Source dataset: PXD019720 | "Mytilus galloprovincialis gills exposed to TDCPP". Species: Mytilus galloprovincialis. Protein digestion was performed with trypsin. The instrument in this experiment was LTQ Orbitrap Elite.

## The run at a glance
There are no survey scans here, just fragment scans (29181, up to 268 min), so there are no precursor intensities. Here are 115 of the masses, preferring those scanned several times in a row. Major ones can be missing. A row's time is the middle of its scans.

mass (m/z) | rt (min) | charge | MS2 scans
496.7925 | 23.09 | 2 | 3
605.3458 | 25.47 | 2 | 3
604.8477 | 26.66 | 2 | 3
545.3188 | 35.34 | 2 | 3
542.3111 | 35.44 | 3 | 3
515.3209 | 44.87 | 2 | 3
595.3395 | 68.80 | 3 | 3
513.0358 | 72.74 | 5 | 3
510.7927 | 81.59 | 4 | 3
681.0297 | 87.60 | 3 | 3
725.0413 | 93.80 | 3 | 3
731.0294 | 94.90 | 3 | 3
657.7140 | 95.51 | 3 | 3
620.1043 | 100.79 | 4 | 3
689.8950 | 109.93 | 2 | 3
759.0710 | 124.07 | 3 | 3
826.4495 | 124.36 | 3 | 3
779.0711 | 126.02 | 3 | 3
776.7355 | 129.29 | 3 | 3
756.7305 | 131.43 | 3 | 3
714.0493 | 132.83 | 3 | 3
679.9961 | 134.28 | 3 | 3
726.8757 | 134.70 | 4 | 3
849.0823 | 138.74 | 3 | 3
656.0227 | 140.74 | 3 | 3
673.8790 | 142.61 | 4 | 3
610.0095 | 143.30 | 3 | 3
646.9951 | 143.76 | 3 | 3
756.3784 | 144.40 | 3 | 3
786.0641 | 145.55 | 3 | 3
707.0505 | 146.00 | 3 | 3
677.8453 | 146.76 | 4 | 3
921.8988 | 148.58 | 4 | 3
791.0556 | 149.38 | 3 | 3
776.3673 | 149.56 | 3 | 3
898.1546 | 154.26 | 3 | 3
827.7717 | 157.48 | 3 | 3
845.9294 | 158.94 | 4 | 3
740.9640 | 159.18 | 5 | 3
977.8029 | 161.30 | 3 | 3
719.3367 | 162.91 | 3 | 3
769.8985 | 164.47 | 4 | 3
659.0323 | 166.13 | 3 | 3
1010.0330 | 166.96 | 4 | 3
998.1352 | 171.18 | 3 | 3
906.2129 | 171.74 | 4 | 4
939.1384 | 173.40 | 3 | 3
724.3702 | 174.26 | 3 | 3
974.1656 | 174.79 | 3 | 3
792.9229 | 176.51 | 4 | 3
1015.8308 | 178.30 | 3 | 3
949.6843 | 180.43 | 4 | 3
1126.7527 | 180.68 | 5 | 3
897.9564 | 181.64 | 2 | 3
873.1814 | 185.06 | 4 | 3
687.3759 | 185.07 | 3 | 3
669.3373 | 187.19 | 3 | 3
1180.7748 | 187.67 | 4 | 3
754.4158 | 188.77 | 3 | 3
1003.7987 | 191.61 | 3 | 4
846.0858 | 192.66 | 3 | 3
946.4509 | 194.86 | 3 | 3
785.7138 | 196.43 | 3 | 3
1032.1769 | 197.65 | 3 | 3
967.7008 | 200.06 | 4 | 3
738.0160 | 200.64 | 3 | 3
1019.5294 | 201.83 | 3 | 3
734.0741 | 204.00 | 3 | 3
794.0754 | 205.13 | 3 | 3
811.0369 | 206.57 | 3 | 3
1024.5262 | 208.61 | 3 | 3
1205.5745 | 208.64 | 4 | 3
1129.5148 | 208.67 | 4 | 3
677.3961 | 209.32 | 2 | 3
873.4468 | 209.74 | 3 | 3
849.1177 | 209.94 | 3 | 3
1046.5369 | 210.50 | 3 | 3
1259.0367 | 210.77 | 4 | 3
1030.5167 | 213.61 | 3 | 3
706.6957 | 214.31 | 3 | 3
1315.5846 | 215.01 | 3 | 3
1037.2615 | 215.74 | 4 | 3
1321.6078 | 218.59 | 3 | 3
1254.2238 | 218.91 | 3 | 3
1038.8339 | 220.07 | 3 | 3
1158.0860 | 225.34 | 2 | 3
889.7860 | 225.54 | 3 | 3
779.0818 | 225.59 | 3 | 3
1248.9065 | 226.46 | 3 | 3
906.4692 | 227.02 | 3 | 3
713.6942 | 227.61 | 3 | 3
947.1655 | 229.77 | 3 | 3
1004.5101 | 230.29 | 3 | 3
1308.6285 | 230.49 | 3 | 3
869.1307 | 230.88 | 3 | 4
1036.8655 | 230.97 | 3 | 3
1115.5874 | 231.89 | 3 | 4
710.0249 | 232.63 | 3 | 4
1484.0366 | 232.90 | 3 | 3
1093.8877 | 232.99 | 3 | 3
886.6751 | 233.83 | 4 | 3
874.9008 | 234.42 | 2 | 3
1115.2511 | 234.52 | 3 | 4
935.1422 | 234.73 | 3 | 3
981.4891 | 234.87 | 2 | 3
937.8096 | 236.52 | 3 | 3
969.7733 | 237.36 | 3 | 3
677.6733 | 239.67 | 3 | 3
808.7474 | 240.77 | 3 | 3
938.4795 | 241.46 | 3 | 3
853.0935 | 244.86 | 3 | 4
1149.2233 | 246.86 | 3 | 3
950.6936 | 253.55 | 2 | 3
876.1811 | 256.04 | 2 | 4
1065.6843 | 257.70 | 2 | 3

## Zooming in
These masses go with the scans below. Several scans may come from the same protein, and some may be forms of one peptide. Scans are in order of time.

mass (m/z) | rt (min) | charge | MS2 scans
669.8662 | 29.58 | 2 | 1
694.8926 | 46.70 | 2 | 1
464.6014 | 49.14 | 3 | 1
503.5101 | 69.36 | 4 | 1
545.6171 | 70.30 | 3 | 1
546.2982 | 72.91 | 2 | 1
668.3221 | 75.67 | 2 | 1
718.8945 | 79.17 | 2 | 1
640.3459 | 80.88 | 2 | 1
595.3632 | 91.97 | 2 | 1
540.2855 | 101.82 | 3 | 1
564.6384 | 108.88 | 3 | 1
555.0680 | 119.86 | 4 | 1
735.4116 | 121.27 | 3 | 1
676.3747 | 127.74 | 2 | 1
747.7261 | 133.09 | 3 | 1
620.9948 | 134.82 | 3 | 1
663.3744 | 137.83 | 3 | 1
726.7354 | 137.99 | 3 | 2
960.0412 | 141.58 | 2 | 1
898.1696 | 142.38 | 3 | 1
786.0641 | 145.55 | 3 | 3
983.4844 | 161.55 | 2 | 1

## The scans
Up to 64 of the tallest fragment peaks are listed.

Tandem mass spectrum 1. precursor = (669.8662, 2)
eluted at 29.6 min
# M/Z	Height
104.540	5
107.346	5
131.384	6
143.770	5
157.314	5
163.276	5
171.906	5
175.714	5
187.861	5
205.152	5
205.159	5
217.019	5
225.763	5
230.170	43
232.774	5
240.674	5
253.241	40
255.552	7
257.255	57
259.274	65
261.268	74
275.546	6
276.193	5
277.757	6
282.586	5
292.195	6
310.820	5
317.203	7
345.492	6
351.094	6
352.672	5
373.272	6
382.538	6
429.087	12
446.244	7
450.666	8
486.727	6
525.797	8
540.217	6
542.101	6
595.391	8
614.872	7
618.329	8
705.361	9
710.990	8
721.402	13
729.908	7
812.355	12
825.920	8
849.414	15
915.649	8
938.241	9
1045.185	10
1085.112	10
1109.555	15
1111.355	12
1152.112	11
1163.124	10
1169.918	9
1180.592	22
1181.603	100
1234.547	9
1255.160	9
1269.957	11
Best match: (tmt)-SETASSGNK(tmt)
Certainty: very likely, 90%
Close rivals: none close
Marked peaks:
m/z 230.170: intact tag
m/z 317.203: b1
m/z 446.244: b2
m/z 618.329: b4
m/z 705.361: b5
m/z 721.402: y5
m/z 849.414: b7

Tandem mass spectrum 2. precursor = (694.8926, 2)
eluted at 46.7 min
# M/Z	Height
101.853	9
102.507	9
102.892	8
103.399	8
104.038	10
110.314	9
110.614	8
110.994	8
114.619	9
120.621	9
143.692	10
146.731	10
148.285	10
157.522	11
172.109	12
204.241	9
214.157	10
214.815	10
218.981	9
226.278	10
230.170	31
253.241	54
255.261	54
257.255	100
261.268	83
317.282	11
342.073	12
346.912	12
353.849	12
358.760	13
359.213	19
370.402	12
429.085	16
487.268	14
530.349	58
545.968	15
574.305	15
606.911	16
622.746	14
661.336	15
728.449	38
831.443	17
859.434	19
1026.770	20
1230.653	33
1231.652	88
Best match: (tmt)-EQSSPTPGK(tmt)
Certainty: near certain, 99%
Close rivals: none close
Marked peaks:
m/z 230.170: intact tag
m/z 359.213: b1
m/z 487.268: b2
m/z 530.349: y3
m/z 574.305: b3
m/z 661.336: b4
m/z 728.449: y5
m/z 831.443: a6
m/z 859.434: b6

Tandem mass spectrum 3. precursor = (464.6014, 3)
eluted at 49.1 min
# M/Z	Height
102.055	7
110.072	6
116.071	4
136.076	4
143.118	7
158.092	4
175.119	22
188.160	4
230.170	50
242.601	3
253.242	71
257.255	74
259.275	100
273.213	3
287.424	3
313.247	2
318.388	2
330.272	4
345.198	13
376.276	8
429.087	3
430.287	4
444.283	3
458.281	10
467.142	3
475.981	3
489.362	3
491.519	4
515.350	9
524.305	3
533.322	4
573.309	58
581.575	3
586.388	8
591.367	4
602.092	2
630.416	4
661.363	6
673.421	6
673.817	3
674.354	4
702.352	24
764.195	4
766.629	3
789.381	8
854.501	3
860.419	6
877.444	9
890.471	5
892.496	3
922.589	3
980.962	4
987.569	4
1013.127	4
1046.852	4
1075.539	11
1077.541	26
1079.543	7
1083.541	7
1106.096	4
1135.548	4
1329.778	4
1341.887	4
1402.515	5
Best match: (tmt)-DLDESAK(tmt)R
Certainty: very likely, 95%
Close rivals: none close
Marked peaks:
m/z 102.055: immonium E
m/z 158.092: y1-NH3
m/z 175.119: y1
m/z 230.170: intact tag
m/z 345.198: b1
m/z 430.287: a2
m/z 458.281: b2
m/z 515.350: y2-NH3
m/z 524.305: y7 2+
m/z 573.309: b3
m/z 586.388: y3-NH3
m/z 673.421: y4-NH3
m/z 674.354: a4
m/z 702.352: b4
m/z 789.381: b5
m/z 860.419: b6

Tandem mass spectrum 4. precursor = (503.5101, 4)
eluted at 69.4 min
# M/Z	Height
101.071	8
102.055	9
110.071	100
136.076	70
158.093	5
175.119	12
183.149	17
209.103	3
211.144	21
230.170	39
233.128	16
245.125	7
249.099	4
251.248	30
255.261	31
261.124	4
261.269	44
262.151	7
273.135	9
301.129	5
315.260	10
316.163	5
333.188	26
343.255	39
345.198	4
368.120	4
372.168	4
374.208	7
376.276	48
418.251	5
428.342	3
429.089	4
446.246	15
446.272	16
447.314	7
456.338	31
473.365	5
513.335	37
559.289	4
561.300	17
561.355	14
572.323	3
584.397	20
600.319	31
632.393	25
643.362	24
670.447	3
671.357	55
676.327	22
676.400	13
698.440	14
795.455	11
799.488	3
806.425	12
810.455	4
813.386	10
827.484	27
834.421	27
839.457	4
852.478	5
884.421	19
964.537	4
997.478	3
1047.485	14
Best match: (tmt)-LIQNEHYAHDDIASR
Certainty: near certain, 99%
Close rivals: none close
Marked peaks:
m/z 101.071: immonium Q
m/z 102.055: immonium E
m/z 110.071: immonium H
m/z 136.076: immonium Y
m/z 158.093: y1-NH3
m/z 175.119: y1
m/z 209.103: internal-AH
m/z 230.170: intact tag
m/z 245.125: y2-NH3
m/z 262.151: y2
m/z 273.135: internal-HY-CO
m/z 301.129: internal-HY
m/z 315.260: a1
m/z 316.163: y3-NH3
m/z 333.188: y3
m/z 343.255: b1
m/z 368.120: internal-HDD
m/z 372.168: internal-HYA
m/z 428.342: a2
m/z 446.272: y4
m/z 456.338: b2
m/z 561.300: y5
m/z 584.397: b3
m/z 670.447: a4
m/z 676.327: y6
m/z 698.440: b4
m/z 799.488: a5
m/z 810.455: b5-NH3
m/z 813.386: y7
m/z 827.484: b5
m/z 884.421: y8
m/z 964.537: b6
m/z 1047.485: y9

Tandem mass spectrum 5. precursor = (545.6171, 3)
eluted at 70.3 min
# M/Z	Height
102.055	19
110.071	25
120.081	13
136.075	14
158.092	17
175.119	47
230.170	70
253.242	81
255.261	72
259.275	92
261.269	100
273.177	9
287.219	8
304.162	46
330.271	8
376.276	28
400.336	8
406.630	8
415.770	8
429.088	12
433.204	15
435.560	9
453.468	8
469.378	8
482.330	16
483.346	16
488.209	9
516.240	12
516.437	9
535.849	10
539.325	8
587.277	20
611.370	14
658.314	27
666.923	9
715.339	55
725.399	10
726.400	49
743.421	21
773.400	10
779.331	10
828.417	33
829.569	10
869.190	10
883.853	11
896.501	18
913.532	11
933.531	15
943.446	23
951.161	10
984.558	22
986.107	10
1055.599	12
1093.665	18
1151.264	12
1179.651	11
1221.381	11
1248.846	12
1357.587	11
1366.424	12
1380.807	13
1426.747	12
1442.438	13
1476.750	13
Best match: (tmt)-RIEDLGAAM(ox)EER
Certainty: near certain, 99%
Close rivals: none close
Marked peaks:
m/z 102.055: immonium E
m/z 158.092: y1-NH3
m/z 175.119: y1
m/z 230.170: intact tag
m/z 304.162: y2
m/z 433.204: y3
m/z 482.330: b2-NH3
m/z 516.240: y4-CH4SO
m/z 587.277: y5-CH4SO
m/z 611.370: b3-NH3
m/z 658.314: y6-CH4SO
m/z 715.339: y7-CH4SO
m/z 726.400: b4-NH3
m/z 743.421: b4
m/z 779.331: y7
m/z 828.417: y8-CH4SO
m/z 896.501: b6-NH3
m/z 913.532: b6
m/z 943.446: y9-CH4SO
m/z 984.558: b7
m/z 1055.599: b8

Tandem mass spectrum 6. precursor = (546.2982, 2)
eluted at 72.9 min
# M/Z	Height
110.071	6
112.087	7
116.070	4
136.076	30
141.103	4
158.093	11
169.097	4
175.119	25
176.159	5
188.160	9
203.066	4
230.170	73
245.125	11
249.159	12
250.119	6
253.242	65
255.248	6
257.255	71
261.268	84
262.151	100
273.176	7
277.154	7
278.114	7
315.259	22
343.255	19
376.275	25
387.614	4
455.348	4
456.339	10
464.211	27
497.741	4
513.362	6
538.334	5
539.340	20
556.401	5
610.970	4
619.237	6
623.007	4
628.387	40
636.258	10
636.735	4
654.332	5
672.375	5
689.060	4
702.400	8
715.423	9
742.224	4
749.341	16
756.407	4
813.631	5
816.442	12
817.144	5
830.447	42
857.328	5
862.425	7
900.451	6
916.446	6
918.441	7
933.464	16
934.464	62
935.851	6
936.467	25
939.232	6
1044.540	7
Best match: (tmt)-LLGDSDSR
Certainty: near certain, 99%
Close rivals: none close
Marked peaks:
m/z 112.087: immonium R-NH3
m/z 158.093: y1-NH3
m/z 175.119: y1
m/z 230.170: intact tag
m/z 245.125: y2-NH3
m/z 262.151: y2
m/z 315.259: a1
m/z 343.255: b1
m/z 456.339: b2
m/z 464.211: y4
m/z 513.362: b3
m/z 619.237: y6-NH3
m/z 628.387: b4
m/z 636.258: y6
m/z 715.423: b5
m/z 749.341: y7
m/z 830.447: b6

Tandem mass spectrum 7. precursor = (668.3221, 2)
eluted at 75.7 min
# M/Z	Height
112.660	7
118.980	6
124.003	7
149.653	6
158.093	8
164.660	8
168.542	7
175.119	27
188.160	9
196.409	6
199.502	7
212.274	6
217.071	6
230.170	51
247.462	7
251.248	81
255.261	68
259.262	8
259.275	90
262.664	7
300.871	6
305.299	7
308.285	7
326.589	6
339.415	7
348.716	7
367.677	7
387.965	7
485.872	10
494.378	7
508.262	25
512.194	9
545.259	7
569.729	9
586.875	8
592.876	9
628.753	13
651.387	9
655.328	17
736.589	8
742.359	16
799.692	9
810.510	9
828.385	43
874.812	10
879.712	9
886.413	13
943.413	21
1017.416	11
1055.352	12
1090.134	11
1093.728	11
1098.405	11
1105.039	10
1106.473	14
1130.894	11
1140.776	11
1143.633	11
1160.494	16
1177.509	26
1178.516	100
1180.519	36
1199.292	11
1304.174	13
Best match: (tmt)-YDFSSGTSSR
Certainty: near certain, 99%
Close rivals: none close
Marked peaks:
m/z 158.093: y1-NH3
m/z 175.119: y1
m/z 230.170: intact tag
m/z 508.262: b2
m/z 655.328: b3
m/z 742.359: b4
m/z 828.385: y8
m/z 886.413: b6
m/z 943.413: y9

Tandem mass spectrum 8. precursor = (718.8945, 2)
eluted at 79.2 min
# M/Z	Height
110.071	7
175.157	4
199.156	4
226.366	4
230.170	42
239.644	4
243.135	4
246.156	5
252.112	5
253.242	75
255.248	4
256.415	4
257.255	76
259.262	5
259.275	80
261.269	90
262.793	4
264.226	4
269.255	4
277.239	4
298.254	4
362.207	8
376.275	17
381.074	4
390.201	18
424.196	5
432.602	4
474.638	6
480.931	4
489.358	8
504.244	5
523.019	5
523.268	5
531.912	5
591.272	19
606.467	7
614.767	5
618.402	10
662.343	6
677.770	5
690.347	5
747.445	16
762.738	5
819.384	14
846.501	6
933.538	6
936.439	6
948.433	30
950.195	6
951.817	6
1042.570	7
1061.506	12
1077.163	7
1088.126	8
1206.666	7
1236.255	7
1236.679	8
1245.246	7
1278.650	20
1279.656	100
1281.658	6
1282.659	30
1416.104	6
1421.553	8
Best match: (tmt)-C(cam)NSVEEIK(tmt)
Certainty: near certain, 99%
Close rivals: none close
Marked peaks:
m/z 230.170: intact tag
m/z 362.207: a1
m/z 376.275: y1
m/z 390.201: b1
m/z 489.358: y2
m/z 504.244: b2
m/z 591.272: b3
m/z 618.402: y3
m/z 690.347: b4
m/z 747.445: y4
m/z 819.384: b5
m/z 846.501: y5
m/z 933.538: y6
m/z 948.433: b6
m/z 1061.506: b7

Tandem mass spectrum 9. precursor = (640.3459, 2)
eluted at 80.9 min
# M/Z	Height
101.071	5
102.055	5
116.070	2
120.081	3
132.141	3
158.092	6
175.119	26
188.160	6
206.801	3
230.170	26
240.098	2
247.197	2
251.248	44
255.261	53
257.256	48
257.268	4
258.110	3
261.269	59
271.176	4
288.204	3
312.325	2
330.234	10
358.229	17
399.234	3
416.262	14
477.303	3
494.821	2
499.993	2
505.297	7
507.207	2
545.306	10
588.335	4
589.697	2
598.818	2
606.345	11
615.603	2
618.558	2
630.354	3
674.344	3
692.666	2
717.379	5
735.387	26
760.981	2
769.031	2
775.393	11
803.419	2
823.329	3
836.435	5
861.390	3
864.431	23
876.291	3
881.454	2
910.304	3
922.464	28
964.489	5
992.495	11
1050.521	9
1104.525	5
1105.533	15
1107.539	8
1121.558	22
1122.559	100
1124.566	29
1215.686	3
Best match: (tmt)-QFTEEQLR
Certainty: near certain, 99%
Close rivals: none close
Marked peaks:
m/z 101.071: immonium Q
m/z 102.055: immonium E
m/z 120.081: immonium F
m/z 158.092: y1-NH3
m/z 175.119: y1
m/z 230.170: intact tag
m/z 271.176: y2-NH3
m/z 288.204: y2
m/z 330.234: a1
m/z 358.229: b1
m/z 399.234: y3-NH3
m/z 416.262: y3
m/z 477.303: a2
m/z 505.297: b2
m/z 507.207: internal-FTEE
m/z 545.306: y4
m/z 588.335: b3-H2O
m/z 606.345: b3
m/z 674.344: y5
m/z 717.379: b4-H2O
m/z 735.387: b4
m/z 775.393: y6
m/z 836.435: a5
m/z 864.431: b5
m/z 922.464: y7
m/z 964.489: a6
m/z 992.495: b6

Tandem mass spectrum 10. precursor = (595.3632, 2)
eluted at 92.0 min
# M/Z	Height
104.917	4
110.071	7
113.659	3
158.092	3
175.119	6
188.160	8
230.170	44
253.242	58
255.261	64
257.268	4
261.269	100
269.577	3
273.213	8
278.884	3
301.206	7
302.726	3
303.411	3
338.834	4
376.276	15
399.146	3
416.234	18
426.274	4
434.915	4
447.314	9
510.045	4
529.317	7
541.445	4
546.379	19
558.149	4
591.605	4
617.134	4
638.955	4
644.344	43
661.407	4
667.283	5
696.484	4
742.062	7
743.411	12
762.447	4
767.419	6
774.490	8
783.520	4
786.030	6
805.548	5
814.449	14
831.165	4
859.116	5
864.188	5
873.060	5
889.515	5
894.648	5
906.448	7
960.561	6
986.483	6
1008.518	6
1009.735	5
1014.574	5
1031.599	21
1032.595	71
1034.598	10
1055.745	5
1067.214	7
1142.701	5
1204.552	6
Best match: (tmt)-ADLDVAK(tmt)
Certainty: near certain, 99%
Close rivals: none close
Marked peaks:
m/z 230.170: intact tag
m/z 273.213: a1
m/z 301.206: b1
m/z 376.276: y1
m/z 416.234: b2
m/z 447.314: y2
m/z 529.317: b3
m/z 546.379: y3
m/z 644.344: b4
m/z 661.407: y4
m/z 743.411: b5
m/z 774.490: y5
m/z 814.449: b6
m/z 889.515: y6

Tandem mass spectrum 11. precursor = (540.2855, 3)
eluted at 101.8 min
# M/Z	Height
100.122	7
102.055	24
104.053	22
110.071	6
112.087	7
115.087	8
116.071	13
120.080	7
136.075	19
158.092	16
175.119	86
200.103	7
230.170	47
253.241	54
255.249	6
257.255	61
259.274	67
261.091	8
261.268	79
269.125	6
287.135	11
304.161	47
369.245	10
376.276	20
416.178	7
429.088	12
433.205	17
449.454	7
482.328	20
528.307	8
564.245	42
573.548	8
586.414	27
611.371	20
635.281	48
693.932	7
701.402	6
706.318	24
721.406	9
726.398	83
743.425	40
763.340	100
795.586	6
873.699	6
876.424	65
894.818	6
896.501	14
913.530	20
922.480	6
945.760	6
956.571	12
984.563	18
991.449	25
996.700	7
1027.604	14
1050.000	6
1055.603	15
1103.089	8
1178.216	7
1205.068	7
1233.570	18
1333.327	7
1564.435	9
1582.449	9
Against scan 5, the neutral mass is about 15.99 Da lighter. Recurring here: scan 5's b4, b6, b7, b8, y1, y2 and y3. Shifted by that mass: scan 5's y7 to 763.340.
Best match: (tmt)-RIEDLGAAMEER
Certainty: near certain, 99%
Close rivals: none close
Marked peaks:
m/z 102.055: immonium E
m/z 104.053: immonium M
m/z 112.087: immonium R-NH3
m/z 158.092: y1-NH3
m/z 175.119: y1
m/z 200.103: internal-GAA
m/z 230.170: intact tag
m/z 261.091: internal-ME
m/z 287.135: y2-NH3
m/z 304.161: y2
m/z 416.178: y3-NH3
m/z 433.205: y3
m/z 482.328: b2-NH3
m/z 528.307: b8 2+
m/z 564.245: y4
m/z 611.371: b3-NH3
m/z 635.281: y5
m/z 706.318: y6
m/z 726.398: b4-NH3
m/z 743.425: b4
m/z 763.340: y7
m/z 876.424: y8
m/z 896.501: b6-NH3
m/z 913.530: b6
m/z 956.571: a7
m/z 984.563: b7
m/z 991.449: y9
m/z 1027.604: a8
m/z 1055.603: b8
m/z 1233.570: y11

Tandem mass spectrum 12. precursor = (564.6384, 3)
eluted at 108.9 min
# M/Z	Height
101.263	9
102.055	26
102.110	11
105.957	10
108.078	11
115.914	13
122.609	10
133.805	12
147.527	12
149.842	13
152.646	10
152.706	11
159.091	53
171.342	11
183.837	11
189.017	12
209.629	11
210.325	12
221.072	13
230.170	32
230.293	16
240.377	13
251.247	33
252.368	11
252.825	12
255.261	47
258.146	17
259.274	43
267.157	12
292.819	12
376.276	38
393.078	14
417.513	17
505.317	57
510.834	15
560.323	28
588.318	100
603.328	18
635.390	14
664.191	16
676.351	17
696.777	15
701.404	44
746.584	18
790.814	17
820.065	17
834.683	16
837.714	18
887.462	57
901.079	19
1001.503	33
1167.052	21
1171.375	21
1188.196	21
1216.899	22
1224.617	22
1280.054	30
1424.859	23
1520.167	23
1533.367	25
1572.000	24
Best match: (tmt)-QTEIADNWEK(tmt)
Certainty: near certain, 99%
Close rivals: none close
Marked peaks:
m/z 102.055: immonium E
m/z 159.091: immonium W
m/z 230.170: intact tag
m/z 376.276: y1
m/z 505.317: y2
m/z 560.323: a3
m/z 588.318: b3
m/z 701.404: b4
m/z 887.462: b6
m/z 1001.503: b7

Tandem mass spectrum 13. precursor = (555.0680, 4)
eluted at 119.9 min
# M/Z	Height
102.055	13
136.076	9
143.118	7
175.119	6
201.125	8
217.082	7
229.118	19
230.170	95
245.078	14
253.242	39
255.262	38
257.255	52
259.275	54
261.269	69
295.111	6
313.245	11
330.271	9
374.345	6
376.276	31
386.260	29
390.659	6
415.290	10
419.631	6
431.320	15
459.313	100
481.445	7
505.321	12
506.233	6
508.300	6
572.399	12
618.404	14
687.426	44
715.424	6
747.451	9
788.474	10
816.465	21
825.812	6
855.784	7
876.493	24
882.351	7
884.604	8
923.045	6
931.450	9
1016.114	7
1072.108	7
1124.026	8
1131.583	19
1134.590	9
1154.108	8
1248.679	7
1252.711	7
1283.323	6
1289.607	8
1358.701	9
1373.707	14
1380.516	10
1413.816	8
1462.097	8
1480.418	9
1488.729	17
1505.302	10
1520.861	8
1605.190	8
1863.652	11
Best match: TK(tmt)LDELANAREELEK(tmt)
Certainty: near certain, 99%
Close rivals: none close
Marked peaks:
m/z 102.055: immonium E
m/z 230.170: intact tag
m/z 376.276: y1
m/z 431.320: a2
m/z 459.313: b2
m/z 505.321: y2
m/z 572.399: b3
m/z 618.404: y3
m/z 687.426: b4
m/z 715.424: internal-K(tmt)LDE
m/z 747.451: y4
m/z 788.474: a5
m/z 816.465: b5
m/z 876.493: y5

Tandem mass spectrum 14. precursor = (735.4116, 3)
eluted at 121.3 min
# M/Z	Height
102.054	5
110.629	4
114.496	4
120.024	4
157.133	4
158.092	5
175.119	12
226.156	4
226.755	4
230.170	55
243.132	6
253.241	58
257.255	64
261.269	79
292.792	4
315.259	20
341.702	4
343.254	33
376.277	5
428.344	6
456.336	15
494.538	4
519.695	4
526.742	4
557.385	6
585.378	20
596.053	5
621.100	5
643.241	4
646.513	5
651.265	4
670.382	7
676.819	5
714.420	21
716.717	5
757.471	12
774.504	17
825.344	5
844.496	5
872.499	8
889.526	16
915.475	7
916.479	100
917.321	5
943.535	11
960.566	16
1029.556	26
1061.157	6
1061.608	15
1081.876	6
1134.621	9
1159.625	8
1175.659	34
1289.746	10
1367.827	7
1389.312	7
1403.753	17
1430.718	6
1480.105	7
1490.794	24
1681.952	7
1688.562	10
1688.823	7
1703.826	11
Best match: (tmt)-LIEESDINTADIK(tmt)ER
Certainty: near certain, 99%
Close rivals: none close
Marked peaks:
m/z 102.054: immonium E
m/z 158.092: y1-NH3
m/z 175.119: y1
m/z 230.170: intact tag
m/z 243.132: internal-IE
m/z 315.259: a1
m/z 343.254: b1
m/z 428.344: a2
m/z 456.336: b2
m/z 557.385: a3
m/z 585.378: b3
m/z 714.420: b4
m/z 757.471: y4-NH3
m/z 774.504: y4
m/z 872.499: y5-NH3
m/z 889.526: y5
m/z 916.479: b6
m/z 943.535: y6-NH3
m/z 960.566: y6
m/z 1029.556: b7
m/z 1061.608: y7
m/z 1175.659: y8
m/z 1403.753: y10
m/z 1430.718: b11
m/z 1490.794: y11

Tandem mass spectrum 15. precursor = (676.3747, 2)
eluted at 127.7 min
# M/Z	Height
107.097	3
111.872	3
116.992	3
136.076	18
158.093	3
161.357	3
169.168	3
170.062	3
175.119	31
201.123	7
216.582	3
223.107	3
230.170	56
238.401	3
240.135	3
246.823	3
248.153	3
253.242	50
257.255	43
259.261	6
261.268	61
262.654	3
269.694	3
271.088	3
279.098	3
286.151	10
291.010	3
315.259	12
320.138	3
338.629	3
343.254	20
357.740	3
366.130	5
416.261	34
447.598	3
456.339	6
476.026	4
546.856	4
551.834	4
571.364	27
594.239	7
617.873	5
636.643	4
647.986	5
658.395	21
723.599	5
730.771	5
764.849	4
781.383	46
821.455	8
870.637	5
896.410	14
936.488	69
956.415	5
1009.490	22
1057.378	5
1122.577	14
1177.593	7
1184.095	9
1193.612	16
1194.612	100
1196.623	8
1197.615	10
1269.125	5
Best match: (tmt)-LLDSYDLQR
Certainty: near certain, 99%
Close rivals: none close
Marked peaks:
m/z 136.076: immonium Y
m/z 158.093: y1-NH3
m/z 175.119: y1
m/z 230.170: intact tag
m/z 286.151: y2-NH3
m/z 315.259: a1
m/z 343.254: b1
m/z 366.130: internal-DSY
m/z 416.261: y3
m/z 456.339: b2
m/z 571.364: b3
m/z 658.395: b4
m/z 781.383: y6
m/z 821.455: b5
m/z 896.410: y7
m/z 936.488: b6
m/z 1009.490: y8

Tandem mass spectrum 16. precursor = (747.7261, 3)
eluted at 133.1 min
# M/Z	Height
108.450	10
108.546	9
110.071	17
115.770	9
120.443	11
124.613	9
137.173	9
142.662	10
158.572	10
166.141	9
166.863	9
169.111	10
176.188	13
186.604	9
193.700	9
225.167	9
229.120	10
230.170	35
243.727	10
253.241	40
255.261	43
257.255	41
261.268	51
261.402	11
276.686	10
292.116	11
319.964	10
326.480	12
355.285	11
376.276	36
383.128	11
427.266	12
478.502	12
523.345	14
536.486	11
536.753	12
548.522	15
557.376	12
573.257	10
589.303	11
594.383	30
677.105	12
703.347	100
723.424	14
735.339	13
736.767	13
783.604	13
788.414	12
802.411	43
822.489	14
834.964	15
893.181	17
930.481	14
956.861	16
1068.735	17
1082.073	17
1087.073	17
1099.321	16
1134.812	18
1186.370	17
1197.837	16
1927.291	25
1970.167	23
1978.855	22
Best match: (tmt)-ETENVQSSSEVVEAFK(tmt)
Certainty: near certain, 99%
Close rivals: none close
Marked peaks:
m/z 230.170: intact tag
m/z 376.276: y1
m/z 523.345: y2
m/z 589.303: b3
m/z 594.383: y3
m/z 703.347: b4
m/z 723.424: y4
m/z 802.411: b5
m/z 822.489: y5
m/z 930.481: b6

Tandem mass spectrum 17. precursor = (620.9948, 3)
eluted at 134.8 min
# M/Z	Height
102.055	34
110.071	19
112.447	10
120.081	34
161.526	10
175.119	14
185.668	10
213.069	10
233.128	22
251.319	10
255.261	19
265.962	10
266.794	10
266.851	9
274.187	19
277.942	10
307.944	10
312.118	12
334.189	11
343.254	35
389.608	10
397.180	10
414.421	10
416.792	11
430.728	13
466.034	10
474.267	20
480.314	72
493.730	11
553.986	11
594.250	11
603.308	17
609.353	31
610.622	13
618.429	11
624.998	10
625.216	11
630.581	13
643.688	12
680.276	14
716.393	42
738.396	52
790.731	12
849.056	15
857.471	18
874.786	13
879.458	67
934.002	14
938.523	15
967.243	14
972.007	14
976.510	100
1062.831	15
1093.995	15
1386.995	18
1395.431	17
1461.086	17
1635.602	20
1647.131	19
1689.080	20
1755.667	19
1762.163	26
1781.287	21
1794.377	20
Best match: (tmt)-LHEEFPYLEAEVR
Certainty: near certain, 99%
Close rivals: none close
Marked peaks:
m/z 102.055: immonium E
m/z 110.071: immonium H
m/z 120.081: immonium F
m/z 175.119: y1
m/z 274.187: y2
m/z 343.254: b1
m/z 474.267: y4
m/z 480.314: b2
m/z 603.308: y5
m/z 609.353: b3
m/z 716.393: y6
m/z 738.396: b4
m/z 879.458: y7
m/z 976.510: y8

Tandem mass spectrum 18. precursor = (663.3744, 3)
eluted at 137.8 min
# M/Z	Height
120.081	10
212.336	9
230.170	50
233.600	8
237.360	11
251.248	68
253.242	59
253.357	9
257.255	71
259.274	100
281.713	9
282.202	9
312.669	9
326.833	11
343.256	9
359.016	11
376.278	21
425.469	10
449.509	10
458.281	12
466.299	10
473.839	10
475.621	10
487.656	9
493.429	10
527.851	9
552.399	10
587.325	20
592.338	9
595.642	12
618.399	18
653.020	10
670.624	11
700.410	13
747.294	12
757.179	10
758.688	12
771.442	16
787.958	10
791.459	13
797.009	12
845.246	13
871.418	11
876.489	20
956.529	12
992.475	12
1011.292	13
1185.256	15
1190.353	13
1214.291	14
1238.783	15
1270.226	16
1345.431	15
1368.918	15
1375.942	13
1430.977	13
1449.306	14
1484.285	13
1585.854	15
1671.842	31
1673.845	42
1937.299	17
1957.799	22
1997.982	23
Compared with scan 13, the neutral mass is about 229.14 Da lighter. Shared peaks include scan 13's y1, y3 and y5. Shifted by that mass: that scan's b3 to 343.256 (b1 here), b4 to 458.281 (b2 here), b5 to 587.325 (b3 here).
Best match: (tmt)-LDELANAREELEK(tmt)
Certainty: very likely, 90%
Close rivals: none close
Marked peaks:
m/z 230.170: intact tag
m/z 343.256: b1
m/z 376.278: y1
m/z 458.281: b2
m/z 587.325: b3
m/z 618.399: y3
m/z 700.410: b4
m/z 771.442: b5
m/z 876.489: y5
m/z 956.529: b7

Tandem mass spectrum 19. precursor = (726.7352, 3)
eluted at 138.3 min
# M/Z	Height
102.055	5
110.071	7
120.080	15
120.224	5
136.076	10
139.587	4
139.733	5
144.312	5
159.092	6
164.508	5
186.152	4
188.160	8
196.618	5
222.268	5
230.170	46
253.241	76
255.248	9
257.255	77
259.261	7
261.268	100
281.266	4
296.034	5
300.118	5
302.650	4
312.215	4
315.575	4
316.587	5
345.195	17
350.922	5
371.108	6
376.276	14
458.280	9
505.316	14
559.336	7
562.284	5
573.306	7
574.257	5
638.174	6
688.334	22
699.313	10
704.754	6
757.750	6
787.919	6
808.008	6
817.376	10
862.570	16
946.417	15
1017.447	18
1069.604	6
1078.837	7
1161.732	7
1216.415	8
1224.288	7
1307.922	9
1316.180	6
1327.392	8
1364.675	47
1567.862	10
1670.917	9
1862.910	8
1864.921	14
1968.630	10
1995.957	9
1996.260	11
Best match: (tmt)-DIDDEEAWIK(tmt)EK(tmt)
Certainty: near certain, 99%
Close rivals: none close
Marked peaks:
m/z 102.055: immonium E
m/z 159.092: immonium W
m/z 230.170: intact tag
m/z 345.195: b1
m/z 376.276: y1
m/z 458.280: b2
m/z 505.316: y2
m/z 573.306: b3
m/z 688.334: b4
m/z 817.376: b5
m/z 862.570: y3
m/z 946.417: b6
m/z 1017.447: b7
m/z 1161.732: y5

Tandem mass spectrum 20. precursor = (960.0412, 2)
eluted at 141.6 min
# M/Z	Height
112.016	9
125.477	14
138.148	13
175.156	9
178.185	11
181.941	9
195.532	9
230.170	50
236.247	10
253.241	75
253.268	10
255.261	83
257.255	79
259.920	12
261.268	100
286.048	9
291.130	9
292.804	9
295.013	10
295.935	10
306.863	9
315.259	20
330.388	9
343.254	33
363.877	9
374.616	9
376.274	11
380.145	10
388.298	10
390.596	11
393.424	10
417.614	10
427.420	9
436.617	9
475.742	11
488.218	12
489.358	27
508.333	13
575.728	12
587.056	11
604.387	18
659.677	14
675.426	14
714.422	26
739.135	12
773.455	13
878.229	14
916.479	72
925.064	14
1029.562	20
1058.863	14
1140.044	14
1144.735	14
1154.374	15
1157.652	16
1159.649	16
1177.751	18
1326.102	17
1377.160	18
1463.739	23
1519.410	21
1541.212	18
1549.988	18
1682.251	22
Compared with scan 14, this peptide measures about 285.15 Da lighter. The peaks in common include that scan's b1, b4, b6 and b7. Moved by the same mass: scan 14's y4 to 489.358 (y2 here), y5 to 604.387 (y3 here), y6 to 675.426 (y4 here).
Best match: (tmt)-LIEESDINTADIK(tmt)
Certainty: near certain, 99%
Close rivals: none close
Marked peaks:
m/z 230.170: intact tag
m/z 315.259: a1
m/z 343.254: b1
m/z 376.274: y1
m/z 489.358: y2
m/z 604.387: y3
m/z 675.426: y4
m/z 714.422: b4
m/z 916.479: b6
m/z 1029.562: b7
m/z 1463.739: y11

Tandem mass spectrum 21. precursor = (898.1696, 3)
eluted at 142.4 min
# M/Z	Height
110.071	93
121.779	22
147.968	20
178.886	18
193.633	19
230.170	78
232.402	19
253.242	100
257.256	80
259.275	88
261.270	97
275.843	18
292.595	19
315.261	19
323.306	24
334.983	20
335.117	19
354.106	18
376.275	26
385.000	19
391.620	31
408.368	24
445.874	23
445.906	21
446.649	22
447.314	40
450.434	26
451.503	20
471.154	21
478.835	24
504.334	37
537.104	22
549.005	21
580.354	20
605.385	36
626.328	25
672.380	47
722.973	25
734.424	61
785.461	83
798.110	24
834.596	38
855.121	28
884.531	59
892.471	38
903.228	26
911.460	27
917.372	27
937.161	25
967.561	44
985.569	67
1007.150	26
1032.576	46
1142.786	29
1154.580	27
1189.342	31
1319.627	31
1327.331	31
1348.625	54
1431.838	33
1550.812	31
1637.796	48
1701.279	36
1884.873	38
Best match: (tmt)-LEAELVTHEPAIQAVQETGAK(tmt)
Certainty: near certain, 99%
Close rivals: none close
Marked peaks:
m/z 110.071: immonium H
m/z 230.170: intact tag
m/z 315.261: a1
m/z 376.275: y1
m/z 447.314: y2
m/z 504.334: y3
m/z 605.385: y4
m/z 672.380: b4
m/z 734.424: y5
m/z 785.461: b5
m/z 884.531: b6
m/z 967.561: b7-H2O
m/z 985.569: b7
m/z 1032.576: y8

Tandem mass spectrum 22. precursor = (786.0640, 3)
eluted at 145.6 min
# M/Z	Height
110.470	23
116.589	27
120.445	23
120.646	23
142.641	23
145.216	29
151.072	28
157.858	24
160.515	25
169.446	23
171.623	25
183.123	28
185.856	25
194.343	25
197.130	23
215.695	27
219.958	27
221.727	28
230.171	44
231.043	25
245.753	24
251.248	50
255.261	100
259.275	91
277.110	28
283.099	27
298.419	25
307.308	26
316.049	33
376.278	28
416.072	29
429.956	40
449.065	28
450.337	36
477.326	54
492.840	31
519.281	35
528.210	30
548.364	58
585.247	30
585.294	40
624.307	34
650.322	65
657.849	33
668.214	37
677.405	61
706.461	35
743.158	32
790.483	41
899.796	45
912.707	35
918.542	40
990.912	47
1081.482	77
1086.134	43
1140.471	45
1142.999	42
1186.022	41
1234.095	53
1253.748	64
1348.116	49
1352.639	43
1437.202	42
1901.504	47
Best match: (tmt)-SAMMEGSGTLEDQLEATK(tmt)
Certainty: near certain, 99%
Close rivals: none close
Marked peaks:
m/z 230.171: intact tag
m/z 376.278: y1
m/z 477.326: y2
m/z 519.281: b3
m/z 548.364: y3
m/z 650.322: b4
m/z 677.405: y4
m/z 790.483: y5
m/z 918.542: y6
m/z 1081.482: b9

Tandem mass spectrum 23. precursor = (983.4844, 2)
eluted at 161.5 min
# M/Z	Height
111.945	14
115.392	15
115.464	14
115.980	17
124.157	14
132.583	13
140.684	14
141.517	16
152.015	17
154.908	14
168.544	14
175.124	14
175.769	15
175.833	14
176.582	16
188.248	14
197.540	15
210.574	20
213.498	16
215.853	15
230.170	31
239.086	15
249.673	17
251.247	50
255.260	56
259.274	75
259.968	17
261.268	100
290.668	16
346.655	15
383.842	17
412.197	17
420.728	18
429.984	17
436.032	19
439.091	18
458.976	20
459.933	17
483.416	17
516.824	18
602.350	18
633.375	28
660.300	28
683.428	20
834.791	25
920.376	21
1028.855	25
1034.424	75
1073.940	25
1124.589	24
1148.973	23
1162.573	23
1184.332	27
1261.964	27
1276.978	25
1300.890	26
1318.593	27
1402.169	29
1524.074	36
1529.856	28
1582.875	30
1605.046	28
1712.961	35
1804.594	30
Best match: (tmt)-DADEMENWLQEK(tmt)
Certainty: very likely, 90%
Close rivals: none close
Marked peaks:
m/z 230.170: intact tag
m/z 633.375: y3
m/z 660.300: b4
m/z 920.376: b6
m/z 1034.424: b7

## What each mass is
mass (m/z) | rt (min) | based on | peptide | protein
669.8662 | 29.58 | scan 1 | (tmt)-SETASSGNK(tmt) | Translation initiation factor 4E (A0A8B6BYL3)
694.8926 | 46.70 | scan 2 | (tmt)-EQSSPTPGK(tmt) | Translation initiation factor 4E (A0A8B6BYL3)
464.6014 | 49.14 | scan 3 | (tmt)-DLDESAK(tmt)R | Spectrin alpha (A0A8B6D810)
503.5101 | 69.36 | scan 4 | (tmt)-LIQNEHYAHDDIASR | Spectrin alpha (A0A8B6D810)
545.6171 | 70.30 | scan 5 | (tmt)-RIEDLGAAM(ox)EER | Spectrin alpha (A0A8B6D810)
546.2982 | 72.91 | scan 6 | (tmt)-LLGDSDSR | Spectrin alpha (A0A8B6D810)
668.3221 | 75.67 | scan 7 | (tmt)-YDFSSGTSSR | Glycerol-3-phosphate dehydrogenase (A0A8B6FJG6)
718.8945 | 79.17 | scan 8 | (tmt)-C(cam)NSVEEIK(tmt) | Spectrin alpha (A0A8B6D810)
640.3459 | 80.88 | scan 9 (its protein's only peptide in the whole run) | (tmt)-QFTEEQLR | Transgelin (A0A8B6CWL2) (rests on one peptide)
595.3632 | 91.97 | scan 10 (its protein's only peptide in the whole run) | (tmt)-ADLDVAK(tmt) | Leucine-rich repeat protein soc-2 homolog (A0A8B6DVV5) (rests on one peptide)
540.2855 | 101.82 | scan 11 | (tmt)-RIEDLGAAMEER | Spectrin alpha (A0A8B6D810)
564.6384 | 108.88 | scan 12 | (tmt)-QTEIADNWEK(tmt) | Spectrin alpha (A0A8B6D810)
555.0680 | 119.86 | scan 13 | TK(tmt)LDELANAREELEK(tmt) | Spectrin alpha (A0A8B6D810)
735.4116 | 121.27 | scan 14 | (tmt)-LIEESDINTADIK(tmt)ER | Spectrin alpha (A0A8B6D810)
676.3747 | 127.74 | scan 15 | (tmt)-LLDSYDLQR | Spectrin alpha (A0A8B6D810)
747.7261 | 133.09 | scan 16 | (tmt)-ETENVQSSSEVVEAFK(tmt) | Spectrin alpha (A0A8B6D810)
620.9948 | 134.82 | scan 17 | (tmt)-LHEEFPYLEAEVR | Glycerol-3-phosphate dehydrogenase (A0A8B6FJG6)
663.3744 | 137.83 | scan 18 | (tmt)-LDELANAREELEK(tmt) | Spectrin alpha (A0A8B6D810)
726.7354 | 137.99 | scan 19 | (tmt)-DIDDEEAWIK(tmt)EK(tmt) | Spectrin alpha (A0A8B6D810)
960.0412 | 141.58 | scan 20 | (tmt)-LIEESDINTADIK(tmt) | Spectrin alpha (A0A8B6D810)
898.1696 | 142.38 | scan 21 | (tmt)-LEAELVTHEPAIQAVQETGAK(tmt) | Spectrin alpha (A0A8B6D810)
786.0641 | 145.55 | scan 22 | (tmt)-SAMMEGSGTLEDQLEATK(tmt) | Spectrin alpha (A0A8B6D810)
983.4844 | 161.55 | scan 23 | (tmt)-DADEMENWLQEK(tmt) | Spectrin alpha (A0A8B6D810)

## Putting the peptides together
- Scans 1 and 2: 2 peptides of Translation initiation factor 4E (MGAL_10B077300, A0A8B6BYL3). These scans cover residues 208-216 and 421-429 of its 903 residues.
- Scans 3, 4, 5, 6, 8, 11, 12, 13, 14, 15, 16, 18, 19, 20, 21, 22 and 23: 16 peptides of Spectrin alpha (MGAL_10B045158, A0A8B6D810). These scans cover residues 339-348, 536-550, 1250-1257, 1294-1302, 1377-1391, 1516-1527, 1729-1740, 1766-1801, 2025-2032, 2077-2084, 2183-2200, 2215-2226 and 2350-2365 of its 2423 residues.
- Scans 7 and 17: 2 peptides of Glycerol-3-phosphate dehydrogenase (MGAL_10B063927, A0A8B6FJG6). These scans cover residues 202-211 and 627-639 of its 822 residues.